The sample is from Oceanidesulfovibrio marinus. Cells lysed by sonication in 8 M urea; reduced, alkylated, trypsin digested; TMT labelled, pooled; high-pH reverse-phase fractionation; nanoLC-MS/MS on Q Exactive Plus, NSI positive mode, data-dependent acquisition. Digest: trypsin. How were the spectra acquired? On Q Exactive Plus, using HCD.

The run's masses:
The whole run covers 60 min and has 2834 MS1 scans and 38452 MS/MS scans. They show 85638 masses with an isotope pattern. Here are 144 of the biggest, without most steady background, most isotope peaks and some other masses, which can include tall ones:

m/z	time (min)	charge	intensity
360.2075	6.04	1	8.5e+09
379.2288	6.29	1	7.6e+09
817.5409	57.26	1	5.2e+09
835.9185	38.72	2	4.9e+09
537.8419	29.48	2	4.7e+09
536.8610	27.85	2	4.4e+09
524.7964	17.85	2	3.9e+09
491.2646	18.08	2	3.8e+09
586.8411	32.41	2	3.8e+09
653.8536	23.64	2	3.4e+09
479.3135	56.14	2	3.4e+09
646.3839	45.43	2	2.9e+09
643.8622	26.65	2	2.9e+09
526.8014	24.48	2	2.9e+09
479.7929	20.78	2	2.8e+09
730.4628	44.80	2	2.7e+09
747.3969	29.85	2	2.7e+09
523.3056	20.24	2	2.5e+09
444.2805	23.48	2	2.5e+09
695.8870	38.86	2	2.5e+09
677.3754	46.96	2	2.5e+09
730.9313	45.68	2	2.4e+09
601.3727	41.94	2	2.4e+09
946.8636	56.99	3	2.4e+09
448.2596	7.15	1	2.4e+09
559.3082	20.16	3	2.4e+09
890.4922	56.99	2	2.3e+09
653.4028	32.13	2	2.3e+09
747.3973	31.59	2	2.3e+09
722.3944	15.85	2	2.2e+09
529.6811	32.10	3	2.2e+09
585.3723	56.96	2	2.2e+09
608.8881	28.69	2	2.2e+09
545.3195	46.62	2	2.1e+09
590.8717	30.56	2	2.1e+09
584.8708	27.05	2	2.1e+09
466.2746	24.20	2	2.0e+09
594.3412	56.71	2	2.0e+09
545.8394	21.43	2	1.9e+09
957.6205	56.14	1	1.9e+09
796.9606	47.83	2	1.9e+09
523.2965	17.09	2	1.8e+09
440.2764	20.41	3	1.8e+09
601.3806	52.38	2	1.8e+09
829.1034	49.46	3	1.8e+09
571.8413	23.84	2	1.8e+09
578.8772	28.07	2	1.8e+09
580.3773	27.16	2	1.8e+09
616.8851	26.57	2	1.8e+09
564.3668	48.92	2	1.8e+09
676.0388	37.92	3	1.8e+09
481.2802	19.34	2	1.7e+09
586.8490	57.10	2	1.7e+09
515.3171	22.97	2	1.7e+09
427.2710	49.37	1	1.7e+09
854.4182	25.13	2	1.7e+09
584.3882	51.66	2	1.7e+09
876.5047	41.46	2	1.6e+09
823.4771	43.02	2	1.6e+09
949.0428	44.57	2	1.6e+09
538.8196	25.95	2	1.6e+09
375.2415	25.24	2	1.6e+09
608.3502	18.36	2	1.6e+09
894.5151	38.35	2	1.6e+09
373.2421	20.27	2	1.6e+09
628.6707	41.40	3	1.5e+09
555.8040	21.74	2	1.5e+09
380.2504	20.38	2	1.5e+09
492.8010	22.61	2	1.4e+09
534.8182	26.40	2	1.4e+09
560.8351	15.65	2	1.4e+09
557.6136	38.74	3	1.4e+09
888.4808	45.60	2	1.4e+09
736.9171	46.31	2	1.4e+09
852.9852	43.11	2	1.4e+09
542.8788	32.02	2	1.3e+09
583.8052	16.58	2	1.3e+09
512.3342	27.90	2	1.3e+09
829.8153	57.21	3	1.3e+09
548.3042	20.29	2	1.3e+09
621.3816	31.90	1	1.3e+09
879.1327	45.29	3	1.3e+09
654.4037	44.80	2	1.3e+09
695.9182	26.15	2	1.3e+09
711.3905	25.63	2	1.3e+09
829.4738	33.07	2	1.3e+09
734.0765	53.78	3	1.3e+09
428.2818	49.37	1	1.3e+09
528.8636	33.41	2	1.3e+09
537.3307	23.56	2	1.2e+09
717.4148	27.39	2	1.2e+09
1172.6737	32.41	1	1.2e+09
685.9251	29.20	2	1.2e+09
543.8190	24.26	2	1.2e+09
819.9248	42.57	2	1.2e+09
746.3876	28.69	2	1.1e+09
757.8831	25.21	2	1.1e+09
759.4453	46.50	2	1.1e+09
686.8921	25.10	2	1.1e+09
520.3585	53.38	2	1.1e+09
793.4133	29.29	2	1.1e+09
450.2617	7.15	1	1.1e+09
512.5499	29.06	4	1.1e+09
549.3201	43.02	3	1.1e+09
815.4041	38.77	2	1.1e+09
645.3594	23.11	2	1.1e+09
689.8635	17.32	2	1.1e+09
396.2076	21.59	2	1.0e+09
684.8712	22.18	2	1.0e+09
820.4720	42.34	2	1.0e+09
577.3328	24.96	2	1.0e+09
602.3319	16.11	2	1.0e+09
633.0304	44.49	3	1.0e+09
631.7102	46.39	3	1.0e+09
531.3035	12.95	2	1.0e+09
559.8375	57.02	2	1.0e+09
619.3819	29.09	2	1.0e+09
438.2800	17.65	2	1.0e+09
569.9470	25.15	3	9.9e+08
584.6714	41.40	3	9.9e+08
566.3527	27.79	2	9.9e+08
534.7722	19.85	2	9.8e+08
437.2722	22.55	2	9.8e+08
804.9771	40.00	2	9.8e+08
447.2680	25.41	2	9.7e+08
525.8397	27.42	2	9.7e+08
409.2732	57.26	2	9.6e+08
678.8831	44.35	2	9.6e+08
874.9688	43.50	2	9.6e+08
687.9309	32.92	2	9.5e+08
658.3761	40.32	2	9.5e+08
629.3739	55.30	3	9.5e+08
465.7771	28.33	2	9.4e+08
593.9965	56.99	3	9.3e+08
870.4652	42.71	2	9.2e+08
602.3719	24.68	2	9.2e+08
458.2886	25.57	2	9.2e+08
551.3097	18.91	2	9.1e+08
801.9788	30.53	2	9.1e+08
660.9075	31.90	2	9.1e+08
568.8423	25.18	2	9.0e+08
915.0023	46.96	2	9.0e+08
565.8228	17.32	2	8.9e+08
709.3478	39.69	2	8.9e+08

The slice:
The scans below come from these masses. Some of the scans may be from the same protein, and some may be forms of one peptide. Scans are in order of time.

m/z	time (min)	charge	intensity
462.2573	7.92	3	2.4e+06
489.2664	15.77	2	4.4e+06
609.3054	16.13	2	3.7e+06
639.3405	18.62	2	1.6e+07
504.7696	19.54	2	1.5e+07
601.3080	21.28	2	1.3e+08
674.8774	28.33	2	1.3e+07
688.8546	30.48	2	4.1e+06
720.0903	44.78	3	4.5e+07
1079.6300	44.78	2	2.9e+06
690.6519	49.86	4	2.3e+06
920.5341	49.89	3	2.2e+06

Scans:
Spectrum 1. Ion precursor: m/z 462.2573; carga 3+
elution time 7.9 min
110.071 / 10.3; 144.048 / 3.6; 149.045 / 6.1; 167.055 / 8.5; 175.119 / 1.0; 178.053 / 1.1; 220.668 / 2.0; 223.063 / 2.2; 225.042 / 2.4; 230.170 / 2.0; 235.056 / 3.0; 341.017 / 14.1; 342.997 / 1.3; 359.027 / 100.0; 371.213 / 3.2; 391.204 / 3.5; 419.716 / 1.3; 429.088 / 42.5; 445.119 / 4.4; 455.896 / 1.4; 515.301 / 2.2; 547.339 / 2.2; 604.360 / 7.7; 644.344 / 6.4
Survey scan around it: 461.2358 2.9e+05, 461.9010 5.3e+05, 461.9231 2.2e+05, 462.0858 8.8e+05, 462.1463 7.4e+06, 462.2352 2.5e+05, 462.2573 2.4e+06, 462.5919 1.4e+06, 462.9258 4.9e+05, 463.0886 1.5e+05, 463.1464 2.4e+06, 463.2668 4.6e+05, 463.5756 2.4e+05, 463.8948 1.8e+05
Assignments: 547.339 is y3 +GNK(tmt), 604.360 is y4 +G, 371.213 is y5^2+ +H, 515.301 is b3 +(tmt)-EGV, 644.344 is b4 +E, 391.204 is b5^2+ +H, 419.716 is b6^2+ +G, 110.071 is immonium H, 230.170 is intact tag
Interpretation: (tmt)-EGVEHGGNK(tmt)
Assignment confidence: secure, 99%
From: Phosphoribosylformylglycinamidine synthase subunit PurL (purL, A0ABX6NF98)

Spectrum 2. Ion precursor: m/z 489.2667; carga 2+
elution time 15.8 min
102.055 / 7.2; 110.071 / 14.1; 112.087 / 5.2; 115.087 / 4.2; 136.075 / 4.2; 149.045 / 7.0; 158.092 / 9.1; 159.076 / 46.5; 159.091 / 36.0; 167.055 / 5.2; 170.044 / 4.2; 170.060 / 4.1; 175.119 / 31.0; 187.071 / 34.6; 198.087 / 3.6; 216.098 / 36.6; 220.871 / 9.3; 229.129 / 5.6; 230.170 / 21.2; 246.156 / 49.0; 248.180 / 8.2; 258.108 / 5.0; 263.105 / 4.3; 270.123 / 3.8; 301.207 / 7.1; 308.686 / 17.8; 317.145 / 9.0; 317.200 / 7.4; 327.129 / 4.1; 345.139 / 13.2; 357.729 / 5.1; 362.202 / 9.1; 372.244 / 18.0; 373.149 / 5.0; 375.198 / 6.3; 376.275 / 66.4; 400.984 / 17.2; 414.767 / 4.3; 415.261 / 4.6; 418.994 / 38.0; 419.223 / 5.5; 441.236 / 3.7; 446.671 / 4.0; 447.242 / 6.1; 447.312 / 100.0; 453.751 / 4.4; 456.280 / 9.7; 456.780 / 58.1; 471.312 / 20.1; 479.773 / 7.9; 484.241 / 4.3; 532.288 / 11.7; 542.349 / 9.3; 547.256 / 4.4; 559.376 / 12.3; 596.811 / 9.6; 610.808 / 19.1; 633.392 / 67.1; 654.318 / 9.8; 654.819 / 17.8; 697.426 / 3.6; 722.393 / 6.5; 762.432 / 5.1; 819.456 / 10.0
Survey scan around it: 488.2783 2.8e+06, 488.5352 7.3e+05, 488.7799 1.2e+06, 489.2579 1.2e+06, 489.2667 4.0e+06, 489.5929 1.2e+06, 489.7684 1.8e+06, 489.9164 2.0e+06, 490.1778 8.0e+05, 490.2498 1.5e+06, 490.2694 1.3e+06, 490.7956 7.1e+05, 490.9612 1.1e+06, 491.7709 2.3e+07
Assignments: 376.275 is y1 +K(tmt), 447.312 is y2 +A, 633.392 is y3 +W, 762.432 is y4 +E, 819.456 is y5 +G, 159.076 is b2 +SA, 216.098 is b3 +G, 345.139 is b4 +E, 198.087 is b3-H2O, 327.129 is b4-H2O, 317.145 is a4, 258.108 is int. AGE, 373.149 is int. GEW, 102.055 is immonium E, 159.091 is immonium W, 230.170 is intact tag
Interpretation: SAGEWAK(tmt)
Assignment confidence: probable, 95%
From: Phosphoribosylformylglycinamidine synthase subunit PurL (purL, A0ABX6NF98)

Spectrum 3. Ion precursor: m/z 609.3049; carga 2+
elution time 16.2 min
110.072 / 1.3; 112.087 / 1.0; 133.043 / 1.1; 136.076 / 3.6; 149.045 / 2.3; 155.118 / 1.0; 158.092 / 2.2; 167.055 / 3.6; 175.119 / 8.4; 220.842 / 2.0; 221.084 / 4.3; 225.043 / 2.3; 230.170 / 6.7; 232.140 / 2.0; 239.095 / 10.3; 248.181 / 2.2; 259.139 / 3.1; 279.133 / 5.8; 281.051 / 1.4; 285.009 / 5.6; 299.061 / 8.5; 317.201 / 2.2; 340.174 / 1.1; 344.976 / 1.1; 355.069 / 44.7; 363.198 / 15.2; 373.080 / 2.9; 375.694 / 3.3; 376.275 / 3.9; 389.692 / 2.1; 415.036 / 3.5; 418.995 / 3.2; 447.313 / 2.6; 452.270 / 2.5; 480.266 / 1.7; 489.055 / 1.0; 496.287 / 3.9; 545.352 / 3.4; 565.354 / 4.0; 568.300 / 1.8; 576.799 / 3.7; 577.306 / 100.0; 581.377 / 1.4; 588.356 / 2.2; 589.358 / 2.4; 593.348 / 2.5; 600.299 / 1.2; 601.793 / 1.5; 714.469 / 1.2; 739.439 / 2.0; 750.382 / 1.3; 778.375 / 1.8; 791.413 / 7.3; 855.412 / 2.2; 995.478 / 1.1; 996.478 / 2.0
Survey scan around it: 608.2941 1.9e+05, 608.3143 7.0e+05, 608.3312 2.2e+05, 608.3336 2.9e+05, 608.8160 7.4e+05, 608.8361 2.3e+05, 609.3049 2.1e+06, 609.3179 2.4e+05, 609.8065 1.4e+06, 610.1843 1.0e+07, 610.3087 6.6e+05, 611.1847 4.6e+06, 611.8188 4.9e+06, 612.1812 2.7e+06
Assignments: 175.119 is y1 +R, 363.198 is y3 +ST, 317.201 is b1 +(tmt)-S, 480.266 is b2 +Y, 593.348 is b3 +I, 855.412 is b5 +M(ox)D, 158.092 is y1-NH3, 259.139 is y2-NH3, 791.413 is b5-CH4SO, 452.270 is a2, 565.354 is a3, 577.306 is parent-CH4SO^2+, 600.299 is parent-H2O^2+, 112.087 is immonium R-NH3, 136.076 is immonium Y, 230.170 is intact tag
Interpretation: (tmt)-SYIM(ox)DSTR
Assignment confidence: secure, 99%
From: Phosphoribosylformylglycinamidine synthase subunit PurL (purL, A0ABX6NF98)

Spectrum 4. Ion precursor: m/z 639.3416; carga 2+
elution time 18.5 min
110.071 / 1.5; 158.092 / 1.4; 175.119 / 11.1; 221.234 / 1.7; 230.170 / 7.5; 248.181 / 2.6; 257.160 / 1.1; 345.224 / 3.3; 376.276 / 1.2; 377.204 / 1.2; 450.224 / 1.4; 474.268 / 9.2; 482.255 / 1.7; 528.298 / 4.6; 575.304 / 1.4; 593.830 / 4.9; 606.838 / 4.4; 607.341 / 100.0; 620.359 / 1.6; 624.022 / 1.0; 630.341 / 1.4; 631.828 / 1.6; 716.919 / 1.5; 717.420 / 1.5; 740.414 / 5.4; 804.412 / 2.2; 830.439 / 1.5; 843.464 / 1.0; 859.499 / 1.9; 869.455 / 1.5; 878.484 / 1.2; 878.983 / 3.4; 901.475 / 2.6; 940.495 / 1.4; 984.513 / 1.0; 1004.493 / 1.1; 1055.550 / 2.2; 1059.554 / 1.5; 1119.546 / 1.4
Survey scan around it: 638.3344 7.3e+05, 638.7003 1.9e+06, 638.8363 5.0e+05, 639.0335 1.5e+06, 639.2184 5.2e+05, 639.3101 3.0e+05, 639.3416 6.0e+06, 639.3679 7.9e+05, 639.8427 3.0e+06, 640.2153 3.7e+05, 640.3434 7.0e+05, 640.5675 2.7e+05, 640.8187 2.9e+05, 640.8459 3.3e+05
Assignments: 175.119 is y1 +R, 345.224 is y3 +AV, 474.268 is y4 +E, 830.439 is y8, 901.475 is y9 +A, 377.204 is b1 +(tmt)-M(ox), 804.412 is b6, 1004.493 is b8 +EA, 158.092 is y1-NH3, 257.160 is y2-NH3, 740.414 is b6-CH4SO, 869.455 is b7-CH4SO, 940.495 is b8-CH4SO, 607.341 is parent-CH4SO^2+, 230.170 is intact tag
Interpretation: (tmt)-M(ox)AGAIDEAVR
Assignment confidence: secure, 99%
From: Phosphoribosylformylglycinamidine synthase subunit PurL (purL, A0ABX6NF98)

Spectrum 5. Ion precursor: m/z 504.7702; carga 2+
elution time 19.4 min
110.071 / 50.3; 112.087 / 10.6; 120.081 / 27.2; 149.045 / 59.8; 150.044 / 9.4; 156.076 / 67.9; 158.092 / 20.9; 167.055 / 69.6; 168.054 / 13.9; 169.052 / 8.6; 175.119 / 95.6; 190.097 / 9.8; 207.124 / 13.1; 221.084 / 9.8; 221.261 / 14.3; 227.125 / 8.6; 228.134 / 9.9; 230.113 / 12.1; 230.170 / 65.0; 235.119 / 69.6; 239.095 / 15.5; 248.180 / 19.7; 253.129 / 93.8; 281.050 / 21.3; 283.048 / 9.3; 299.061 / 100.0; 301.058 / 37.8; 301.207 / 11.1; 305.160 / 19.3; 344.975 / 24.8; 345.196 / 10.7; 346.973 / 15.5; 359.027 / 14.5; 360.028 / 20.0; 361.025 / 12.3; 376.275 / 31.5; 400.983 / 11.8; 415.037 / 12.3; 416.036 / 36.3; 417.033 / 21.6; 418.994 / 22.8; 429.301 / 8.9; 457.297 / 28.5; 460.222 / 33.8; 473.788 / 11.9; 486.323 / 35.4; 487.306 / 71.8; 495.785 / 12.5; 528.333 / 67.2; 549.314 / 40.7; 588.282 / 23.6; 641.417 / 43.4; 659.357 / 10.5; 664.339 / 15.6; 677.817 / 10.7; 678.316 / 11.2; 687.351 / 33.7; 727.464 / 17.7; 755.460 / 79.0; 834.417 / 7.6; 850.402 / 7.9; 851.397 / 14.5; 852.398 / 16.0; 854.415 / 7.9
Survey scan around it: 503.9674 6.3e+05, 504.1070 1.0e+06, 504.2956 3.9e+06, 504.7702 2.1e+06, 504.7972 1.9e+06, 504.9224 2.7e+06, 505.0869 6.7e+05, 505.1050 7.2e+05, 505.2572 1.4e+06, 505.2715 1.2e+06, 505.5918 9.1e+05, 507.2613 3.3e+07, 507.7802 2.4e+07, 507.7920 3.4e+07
Assignments: 175.119 is y1 +R, 549.314 is y5, 664.339 is y6 +N(deam), 345.196 is b1 +(tmt)-D, 460.222 is b2 +N(deam), 588.282 is b4 +AG, 687.351 is b5 +V, 834.417 is b6 +F, 158.092 is y1-NH3, 305.160 is y2-NH3, 659.357 is a5, 112.087 is immonium R-NH3, 120.081 is immonium F, 230.170 is intact tag
Interpretation: (tmt)-DN(deam)AGVFR
Assignment confidence: secure, 98%
From: Phosphoribosylformylglycinamidine synthase subunit PurL (purL, A0ABX6NF98)

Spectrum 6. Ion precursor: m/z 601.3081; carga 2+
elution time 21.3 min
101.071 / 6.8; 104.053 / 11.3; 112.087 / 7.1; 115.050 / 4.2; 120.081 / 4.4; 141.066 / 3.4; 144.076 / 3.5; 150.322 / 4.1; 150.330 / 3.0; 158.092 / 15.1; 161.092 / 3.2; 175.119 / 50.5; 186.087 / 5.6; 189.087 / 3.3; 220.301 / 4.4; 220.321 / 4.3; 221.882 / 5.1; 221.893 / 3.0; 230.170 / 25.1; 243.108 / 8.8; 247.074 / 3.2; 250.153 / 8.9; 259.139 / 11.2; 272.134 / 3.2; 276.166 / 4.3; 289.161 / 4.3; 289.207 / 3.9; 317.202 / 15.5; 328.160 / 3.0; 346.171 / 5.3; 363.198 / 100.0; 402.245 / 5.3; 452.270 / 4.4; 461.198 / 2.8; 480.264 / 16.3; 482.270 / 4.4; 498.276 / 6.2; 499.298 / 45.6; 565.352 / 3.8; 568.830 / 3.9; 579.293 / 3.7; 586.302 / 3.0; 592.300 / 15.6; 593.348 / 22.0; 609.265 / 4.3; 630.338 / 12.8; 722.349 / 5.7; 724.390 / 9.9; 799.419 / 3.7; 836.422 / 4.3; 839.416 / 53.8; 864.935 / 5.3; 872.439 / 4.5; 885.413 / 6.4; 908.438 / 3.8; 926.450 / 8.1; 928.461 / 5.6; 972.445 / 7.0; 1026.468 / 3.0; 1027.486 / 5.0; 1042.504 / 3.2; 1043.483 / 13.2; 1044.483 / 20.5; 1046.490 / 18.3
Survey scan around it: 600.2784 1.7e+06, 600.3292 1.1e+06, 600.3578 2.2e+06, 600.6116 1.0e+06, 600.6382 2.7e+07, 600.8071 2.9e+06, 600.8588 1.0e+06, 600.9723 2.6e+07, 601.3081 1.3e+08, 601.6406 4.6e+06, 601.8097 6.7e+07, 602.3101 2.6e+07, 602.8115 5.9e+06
Relative to scan 3, this peptide measures about 15.99 Da lighter. The peaks in common include scan 3's b1, b2, b3, y1 and y3. Moved by the same mass: that scan's b5 to 839.416.
Assignments: 175.119 is y1 +R, 276.166 is y2 +T, 363.198 is y3 +S, 609.265 is y5 +MD, 722.349 is y6 +I, 885.413 is y7 +Y, 317.202 is b1 +(tmt)-S, 480.264 is b2 +Y, 593.348 is b3 +I, 724.390 is b4 +M, 839.416 is b5 +D, 926.450 is b6 +S, 1027.486 is b7 +T, 158.092 is y1-NH3, 259.139 is y2-NH3, 346.171 is y3-NH3, 461.198 is y4-NH3, 908.438 is b6-H2O, 289.207 is a1, 452.270 is a2, 565.352 is a3, 592.300 is parent-H2O^2+, 161.092 is int. ST-CO, 189.087 is int. ST, 247.074 is int. MD, 104.053 is immonium M, 112.087 is immonium R-NH3, 230.170 is intact tag
Interpretation: (tmt)-SYIMDSTR
Assignment confidence: secure, 99%
From: Phosphoribosylformylglycinamidine synthase subunit PurL (purL, A0ABX6NF98)

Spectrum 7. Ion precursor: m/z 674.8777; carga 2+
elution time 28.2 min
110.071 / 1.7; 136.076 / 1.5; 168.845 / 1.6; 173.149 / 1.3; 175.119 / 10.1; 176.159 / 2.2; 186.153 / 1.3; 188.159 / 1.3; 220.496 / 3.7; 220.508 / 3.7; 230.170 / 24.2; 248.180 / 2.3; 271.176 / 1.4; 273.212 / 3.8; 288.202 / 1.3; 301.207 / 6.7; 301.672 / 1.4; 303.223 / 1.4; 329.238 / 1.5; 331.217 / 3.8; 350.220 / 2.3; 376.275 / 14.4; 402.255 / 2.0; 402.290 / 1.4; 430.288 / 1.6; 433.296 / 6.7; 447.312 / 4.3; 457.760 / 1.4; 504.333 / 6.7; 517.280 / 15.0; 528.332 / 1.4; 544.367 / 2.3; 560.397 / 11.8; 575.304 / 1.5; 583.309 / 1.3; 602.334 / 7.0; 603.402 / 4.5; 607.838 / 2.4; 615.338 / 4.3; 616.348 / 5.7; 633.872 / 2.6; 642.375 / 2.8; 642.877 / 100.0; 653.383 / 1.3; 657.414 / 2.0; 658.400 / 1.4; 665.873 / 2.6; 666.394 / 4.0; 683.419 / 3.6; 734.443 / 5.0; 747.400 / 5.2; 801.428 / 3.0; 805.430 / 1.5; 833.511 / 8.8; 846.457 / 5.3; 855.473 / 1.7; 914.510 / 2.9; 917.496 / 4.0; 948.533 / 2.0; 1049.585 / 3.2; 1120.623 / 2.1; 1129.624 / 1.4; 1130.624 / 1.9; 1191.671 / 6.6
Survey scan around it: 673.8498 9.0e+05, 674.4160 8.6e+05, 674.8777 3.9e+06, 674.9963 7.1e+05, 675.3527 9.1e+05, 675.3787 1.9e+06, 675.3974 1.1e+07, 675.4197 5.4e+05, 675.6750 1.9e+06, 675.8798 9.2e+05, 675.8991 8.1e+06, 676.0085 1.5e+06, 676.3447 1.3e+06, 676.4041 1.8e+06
Assignments: 175.119 is y1 +R, 288.202 is y2 +L, 331.217 is b1 +(tmt)-T, 430.288 is b2 +V, 602.334 is b4 +GD, 801.428 is b6 +QA, 914.510 is b7 +L, 271.176 is y2-NH3, 301.672 is y5-NH3^2+, 683.419 is y6-CH4SO, 303.223 is a1, 402.290 is a2, 642.877 is parent-CH4SO^2+, 665.873 is parent-H2O^2+, 230.170 is intact tag
Interpretation: (tmt)-TVGDQALM(ox)LR
Assignment confidence: probable, 90%
From: Phosphoribosylformylglycinamidine synthase subunit PurL (purL, A0ABX6NF98)
Probably co-isolated: (tmt)-ATDVMVAGK(tmt), charge 2, m/z 675.40; its peaks: 376.275 is y1, 402.255 is b2, 433.296 is y2, 504.333 is y3, 517.280 is b3, 603.402 is y4, 616.348 is b4, 734.443 is y5, 833.511 is y6, 846.457 is b6, 917.496 is b7, 948.533 is y7, 1049.585 is y8

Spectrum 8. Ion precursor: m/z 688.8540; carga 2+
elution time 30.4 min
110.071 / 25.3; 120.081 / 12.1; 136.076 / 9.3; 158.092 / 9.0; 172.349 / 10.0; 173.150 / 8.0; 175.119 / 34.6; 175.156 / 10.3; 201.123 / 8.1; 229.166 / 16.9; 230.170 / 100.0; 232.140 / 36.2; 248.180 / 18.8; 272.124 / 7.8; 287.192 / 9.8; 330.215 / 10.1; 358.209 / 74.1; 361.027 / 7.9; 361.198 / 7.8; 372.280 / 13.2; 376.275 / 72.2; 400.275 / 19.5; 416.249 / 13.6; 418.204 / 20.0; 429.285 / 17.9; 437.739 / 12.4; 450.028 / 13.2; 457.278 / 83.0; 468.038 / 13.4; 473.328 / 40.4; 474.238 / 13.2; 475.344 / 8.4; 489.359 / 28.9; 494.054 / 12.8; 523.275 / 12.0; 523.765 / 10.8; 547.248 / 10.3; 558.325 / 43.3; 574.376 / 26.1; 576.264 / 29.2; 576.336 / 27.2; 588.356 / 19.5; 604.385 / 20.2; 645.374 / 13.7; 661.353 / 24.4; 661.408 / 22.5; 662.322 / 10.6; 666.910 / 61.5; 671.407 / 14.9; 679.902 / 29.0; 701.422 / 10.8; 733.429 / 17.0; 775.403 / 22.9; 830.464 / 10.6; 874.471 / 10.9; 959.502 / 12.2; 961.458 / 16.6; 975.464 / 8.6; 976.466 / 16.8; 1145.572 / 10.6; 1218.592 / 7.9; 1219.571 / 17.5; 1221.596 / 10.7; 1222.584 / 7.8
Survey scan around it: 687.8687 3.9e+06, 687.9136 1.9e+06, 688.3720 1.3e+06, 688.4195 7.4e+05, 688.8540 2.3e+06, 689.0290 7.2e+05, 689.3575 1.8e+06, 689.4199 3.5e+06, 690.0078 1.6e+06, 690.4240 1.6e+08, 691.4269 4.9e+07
Assignments: 175.119 is y1 +R, 232.140 is y2 +G, 418.204 is y4 +GE, 547.248 is y5 +E, 961.458 is y9, 416.249 is b1 +(tmt)-W, 701.422 is b4 +TAL, 830.464 is b5 +E, 959.502 is b6 +E, 1145.572 is b8 +GE, 158.092 is y1-NH3, 230.170 is intact tag
Interpretation: (tmt)-WTALEEGEGR
Assignment confidence: probable, 90%
From: RNase adapter RapZ (rapZ, A0ABX6NBR5)

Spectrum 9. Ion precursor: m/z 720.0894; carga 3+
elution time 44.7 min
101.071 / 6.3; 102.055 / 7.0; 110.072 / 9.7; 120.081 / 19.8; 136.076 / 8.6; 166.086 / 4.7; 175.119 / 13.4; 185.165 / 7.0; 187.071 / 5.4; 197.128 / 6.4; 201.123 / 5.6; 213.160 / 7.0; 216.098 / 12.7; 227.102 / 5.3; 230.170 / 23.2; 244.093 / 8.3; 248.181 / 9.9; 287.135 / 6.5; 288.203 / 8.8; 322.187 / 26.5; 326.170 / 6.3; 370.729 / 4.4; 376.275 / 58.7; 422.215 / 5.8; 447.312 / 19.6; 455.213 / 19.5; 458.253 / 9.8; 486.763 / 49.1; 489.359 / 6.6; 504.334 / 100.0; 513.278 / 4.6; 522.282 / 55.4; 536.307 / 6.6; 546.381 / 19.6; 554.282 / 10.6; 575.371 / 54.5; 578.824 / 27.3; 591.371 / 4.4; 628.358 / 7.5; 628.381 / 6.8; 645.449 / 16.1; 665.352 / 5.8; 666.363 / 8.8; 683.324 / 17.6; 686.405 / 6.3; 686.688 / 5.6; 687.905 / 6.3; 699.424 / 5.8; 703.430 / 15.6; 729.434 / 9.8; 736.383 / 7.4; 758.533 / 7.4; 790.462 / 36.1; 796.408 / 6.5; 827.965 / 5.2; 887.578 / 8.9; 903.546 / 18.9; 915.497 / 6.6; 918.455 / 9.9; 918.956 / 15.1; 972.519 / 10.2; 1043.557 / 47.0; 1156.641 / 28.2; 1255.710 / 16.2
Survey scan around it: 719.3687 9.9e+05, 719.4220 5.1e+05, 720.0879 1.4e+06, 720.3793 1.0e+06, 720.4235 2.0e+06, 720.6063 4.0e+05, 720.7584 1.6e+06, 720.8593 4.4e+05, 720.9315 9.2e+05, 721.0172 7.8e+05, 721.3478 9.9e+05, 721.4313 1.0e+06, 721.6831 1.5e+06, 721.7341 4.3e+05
Assignments: 376.275 is y1 +K(tmt), 447.312 is y2 +A, 504.334 is y3 +G, 575.371 is y4 +A, 703.430 is y5 +Q, 790.462 is y6 +S, 903.546 is y7 +I, 628.381 is b4, 729.434 is b5 +T, 915.497 is b7 +GE, 972.519 is b8 +G, 1043.557 is b9 +A, 1156.641 is b10 +L, 1255.710 is b11 +V, 686.405 is y5-NH3, 185.165 is int. LV-CO, 187.071 is int. GE, 201.123 is int. VT, 213.160 is int. LV, 216.098 is int. SQ, 244.093 is int. GEG, 287.135 is int. SQA, 101.071 is immonium Q, 102.055 is immonium E, 230.170 is intact tag
Interpretation: (tmt)-IGEVTGEGALVISQAGAK(tmt)
Assignment confidence: secure, 99%
From: Phosphoribosylformylglycinamidine synthase subunit PurL (purL, A0ABX6NF98)

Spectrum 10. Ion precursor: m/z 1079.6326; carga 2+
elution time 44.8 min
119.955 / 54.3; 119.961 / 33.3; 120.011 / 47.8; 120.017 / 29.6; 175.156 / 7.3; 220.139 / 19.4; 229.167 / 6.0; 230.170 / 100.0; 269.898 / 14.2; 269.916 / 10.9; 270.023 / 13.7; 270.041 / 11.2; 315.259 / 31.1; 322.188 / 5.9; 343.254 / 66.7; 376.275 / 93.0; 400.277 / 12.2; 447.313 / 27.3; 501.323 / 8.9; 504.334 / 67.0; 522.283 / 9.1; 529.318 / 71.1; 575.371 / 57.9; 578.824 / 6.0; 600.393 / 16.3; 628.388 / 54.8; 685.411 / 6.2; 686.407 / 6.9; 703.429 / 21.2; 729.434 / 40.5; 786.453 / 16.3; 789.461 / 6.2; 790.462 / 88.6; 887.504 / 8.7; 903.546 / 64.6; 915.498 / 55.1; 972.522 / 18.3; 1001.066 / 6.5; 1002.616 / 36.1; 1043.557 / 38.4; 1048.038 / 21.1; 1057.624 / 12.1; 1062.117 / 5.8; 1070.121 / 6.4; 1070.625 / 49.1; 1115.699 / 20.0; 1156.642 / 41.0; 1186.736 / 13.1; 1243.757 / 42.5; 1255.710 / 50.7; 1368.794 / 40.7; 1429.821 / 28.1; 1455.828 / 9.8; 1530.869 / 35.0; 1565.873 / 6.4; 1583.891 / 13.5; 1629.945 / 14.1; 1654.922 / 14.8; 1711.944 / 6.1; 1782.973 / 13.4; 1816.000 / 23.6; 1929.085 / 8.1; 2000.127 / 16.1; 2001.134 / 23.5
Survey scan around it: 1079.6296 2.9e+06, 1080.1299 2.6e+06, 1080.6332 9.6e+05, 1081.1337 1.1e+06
Same neutral mass as scan 9, at another charge and at about the same time. The peaks in common include that scan's b11, y1, y2, y3, y4, y5, y6 and y7.
Assignments: 376.275 is y1 +K(tmt), 447.313 is y2 +A, 504.334 is y3 +G, 575.371 is y4 +A, 703.429 is y5 +Q, 790.462 is y6 +S, 903.546 is y7 +I, 1002.616 is y8 +V, 1115.699 is y9 +L, 1186.736 is y10 +A, 1243.757 is y11 +G, 1429.821 is y13 +GE, 1530.869 is y14 +T, 1629.945 is y15 +V, 1816.000 is y17 +GE, 343.254 is b1 +(tmt)-I, 400.277 is b2 +G, 529.318 is b3 +E, 628.388 is b4 +V, 729.434 is b5 +T, 786.453 is b6 +G, 915.498 is b7 +E, 972.522 is b8 +G, 1043.557 is b9 +A, 1156.642 is b10 +L, 1255.710 is b11 +V, 1368.794 is b12 +I, 1455.828 is b13 +S, 1583.891 is b14 +Q, 1654.922 is b15 +A, 1711.944 is b16 +G, 1782.973 is b17 +A, 686.407 is y5-NH3, 1565.873 is b14-H2O, 315.259 is a1, 501.323 is a3, 600.393 is a4, 887.504 is a7, 1070.625 is parent-H2O^2+, 230.170 is intact tag
Interpretation: (tmt)-IGEVTGEGALVISQAGAK(tmt)
Assignment confidence: secure, 99%
From: Phosphoribosylformylglycinamidine synthase subunit PurL (purL, A0ABX6NF98)

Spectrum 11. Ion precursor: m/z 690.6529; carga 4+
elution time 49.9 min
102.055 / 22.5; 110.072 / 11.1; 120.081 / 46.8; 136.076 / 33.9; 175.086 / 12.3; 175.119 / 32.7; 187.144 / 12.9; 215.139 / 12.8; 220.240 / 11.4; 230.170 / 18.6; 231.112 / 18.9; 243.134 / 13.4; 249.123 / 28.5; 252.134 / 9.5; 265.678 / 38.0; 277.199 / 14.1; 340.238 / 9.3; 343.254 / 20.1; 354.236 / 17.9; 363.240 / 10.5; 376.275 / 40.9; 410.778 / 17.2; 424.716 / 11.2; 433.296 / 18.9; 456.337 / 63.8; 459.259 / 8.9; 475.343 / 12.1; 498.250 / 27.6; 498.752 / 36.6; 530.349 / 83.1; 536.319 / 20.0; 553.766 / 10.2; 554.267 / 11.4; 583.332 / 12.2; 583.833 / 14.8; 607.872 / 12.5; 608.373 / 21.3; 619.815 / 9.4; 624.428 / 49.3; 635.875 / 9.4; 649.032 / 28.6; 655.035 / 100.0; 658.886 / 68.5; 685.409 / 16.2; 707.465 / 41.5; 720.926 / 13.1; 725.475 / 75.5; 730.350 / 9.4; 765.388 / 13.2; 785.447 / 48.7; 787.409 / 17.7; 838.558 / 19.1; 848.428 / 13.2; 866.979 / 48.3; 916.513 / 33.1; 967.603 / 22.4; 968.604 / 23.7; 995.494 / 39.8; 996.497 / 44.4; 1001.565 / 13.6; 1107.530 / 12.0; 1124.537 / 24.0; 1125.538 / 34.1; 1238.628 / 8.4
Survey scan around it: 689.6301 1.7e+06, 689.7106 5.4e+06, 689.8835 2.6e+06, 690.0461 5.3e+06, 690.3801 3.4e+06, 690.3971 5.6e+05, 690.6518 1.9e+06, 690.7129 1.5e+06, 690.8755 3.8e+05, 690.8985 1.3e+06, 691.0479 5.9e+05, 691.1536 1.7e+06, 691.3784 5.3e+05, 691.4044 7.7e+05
Assignments: 376.275 is y1 +K(tmt), 433.296 is y2 +G, 530.349 is y3 +P, 265.678 is y3^2+, 635.875 is b8^2+, 685.409 is b9^2+ +V, 720.926 is b10^2+ +A, 785.447 is b11^2+ +E, 866.979 is b12^2+ +Y, 916.513 is b13^2+ +V, 1001.565 is b15^2+ +LG, 102.055 is immonium E, 136.076 is immonium Y, 230.170 is intact tag
Interpretation: (tmt)-PLTGK(tmt)DEAVAEYVLGVEPGK(tmt)
Assignment confidence: secure, 99%
From: RNase adapter RapZ (rapZ, A0ABX6NBR5)

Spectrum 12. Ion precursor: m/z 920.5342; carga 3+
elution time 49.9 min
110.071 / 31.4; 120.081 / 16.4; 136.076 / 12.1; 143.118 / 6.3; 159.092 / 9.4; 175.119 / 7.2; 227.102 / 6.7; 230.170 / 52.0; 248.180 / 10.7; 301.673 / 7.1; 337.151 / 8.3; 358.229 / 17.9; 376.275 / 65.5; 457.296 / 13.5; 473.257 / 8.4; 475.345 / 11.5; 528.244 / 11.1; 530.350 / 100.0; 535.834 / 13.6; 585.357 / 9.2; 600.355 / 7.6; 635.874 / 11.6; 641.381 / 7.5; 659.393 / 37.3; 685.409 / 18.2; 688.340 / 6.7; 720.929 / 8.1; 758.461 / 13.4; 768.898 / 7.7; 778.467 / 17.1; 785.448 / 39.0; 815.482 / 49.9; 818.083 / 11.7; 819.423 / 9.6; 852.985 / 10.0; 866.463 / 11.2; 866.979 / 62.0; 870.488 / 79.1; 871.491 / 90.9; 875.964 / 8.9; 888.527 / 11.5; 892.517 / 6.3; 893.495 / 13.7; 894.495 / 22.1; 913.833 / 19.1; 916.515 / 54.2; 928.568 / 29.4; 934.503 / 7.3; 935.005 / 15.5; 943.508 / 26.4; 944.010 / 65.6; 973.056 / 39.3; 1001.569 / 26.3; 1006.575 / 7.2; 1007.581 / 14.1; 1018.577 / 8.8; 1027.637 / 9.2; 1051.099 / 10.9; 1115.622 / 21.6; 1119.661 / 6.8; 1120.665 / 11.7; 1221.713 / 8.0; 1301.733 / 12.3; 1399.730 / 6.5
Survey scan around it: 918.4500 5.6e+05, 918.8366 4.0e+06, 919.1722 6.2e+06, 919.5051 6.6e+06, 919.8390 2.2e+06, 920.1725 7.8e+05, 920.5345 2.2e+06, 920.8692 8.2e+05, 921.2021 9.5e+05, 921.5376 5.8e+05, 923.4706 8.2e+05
The same neutral mass as scan 11, at another charge and at about the same time. Recurring here: that scan's b9^2+, b10^2+, b11^2+, b12^2+, b13^2+, b15^2+, y1 and y3.
Assignments: 376.275 is y1 +K(tmt), 530.350 is y3 +PG, 659.393 is y4 +E, 758.461 is y5 +V, 815.482 is y6 +G, 928.568 is y7 +L, 1027.637 is y8 +V, 535.834 is b6^2+, 600.355 is b7^2+ +E, 635.874 is b8^2+ +A, 685.409 is b9^2+ +V, 720.929 is b10^2+ +A, 785.448 is b11^2+ +E, 866.979 is b12^2+ +Y, 916.515 is b13^2+ +V, 973.056 is b14^2+ +L, 1001.569 is b15^2+ +G, 1051.099 is b16^2+ +V, 1115.622 is b17^2+ +E, 641.381 is y4-H2O, 1301.733 is y10-H2O, 227.102 is int. EP, 136.076 is immonium Y, 230.170 is intact tag
Interpretation: (tmt)-PLTGK(tmt)DEAVAEYVLGVEPGK(tmt)
Assignment confidence: secure, 99%
From: RNase adapter RapZ (rapZ, A0ABX6NBR5)

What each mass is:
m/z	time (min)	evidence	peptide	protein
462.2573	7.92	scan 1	(tmt)-EGVEHGGNK(tmt)	purL
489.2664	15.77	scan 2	SAGEWAK(tmt)	purL
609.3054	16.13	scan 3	(tmt)-SYIM(ox)DSTR	purL
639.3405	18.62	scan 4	(tmt)-M(ox)AGAIDEAVR	purL
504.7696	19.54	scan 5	(tmt)-DN(deam)AGVFR	purL
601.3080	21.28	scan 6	(tmt)-SYIMDSTR	purL
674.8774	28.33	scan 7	(tmt)-TVGDQALM(ox)LR	purL
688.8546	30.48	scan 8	(tmt)-WTALEEGEGR	rapZ
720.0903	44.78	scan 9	(tmt)-IGEVTGEGALVISQAGAK(tmt)	purL
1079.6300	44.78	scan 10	(tmt)-IGEVTGEGALVISQAGAK(tmt)	purL
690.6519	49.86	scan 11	(tmt)-PLTGK(tmt)DEAVAEYVLGVEPGK(tmt)	rapZ
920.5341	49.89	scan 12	(tmt)-PLTGK(tmt)DEAVAEYVLGVEPGK(tmt)	rapZ

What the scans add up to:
- Scans 1, 2, 3, 4, 5, 6, 7, 9 and 10: 7 peptides of Phosphoribosylformylglycinamidine synthase subunit PurL (purL, A0ABX6NF98). These scans cover residues 155-161, 278-285, 303-309, 389-397, 635-644, 718-727 and 964-981 of its 1000 residues.
- Scans 8, 11 and 12: 2 peptides of RNase adapter RapZ (rapZ, A0ABX6NBR5). These scans cover residues 181-190 and 228-247 of its 313 residues.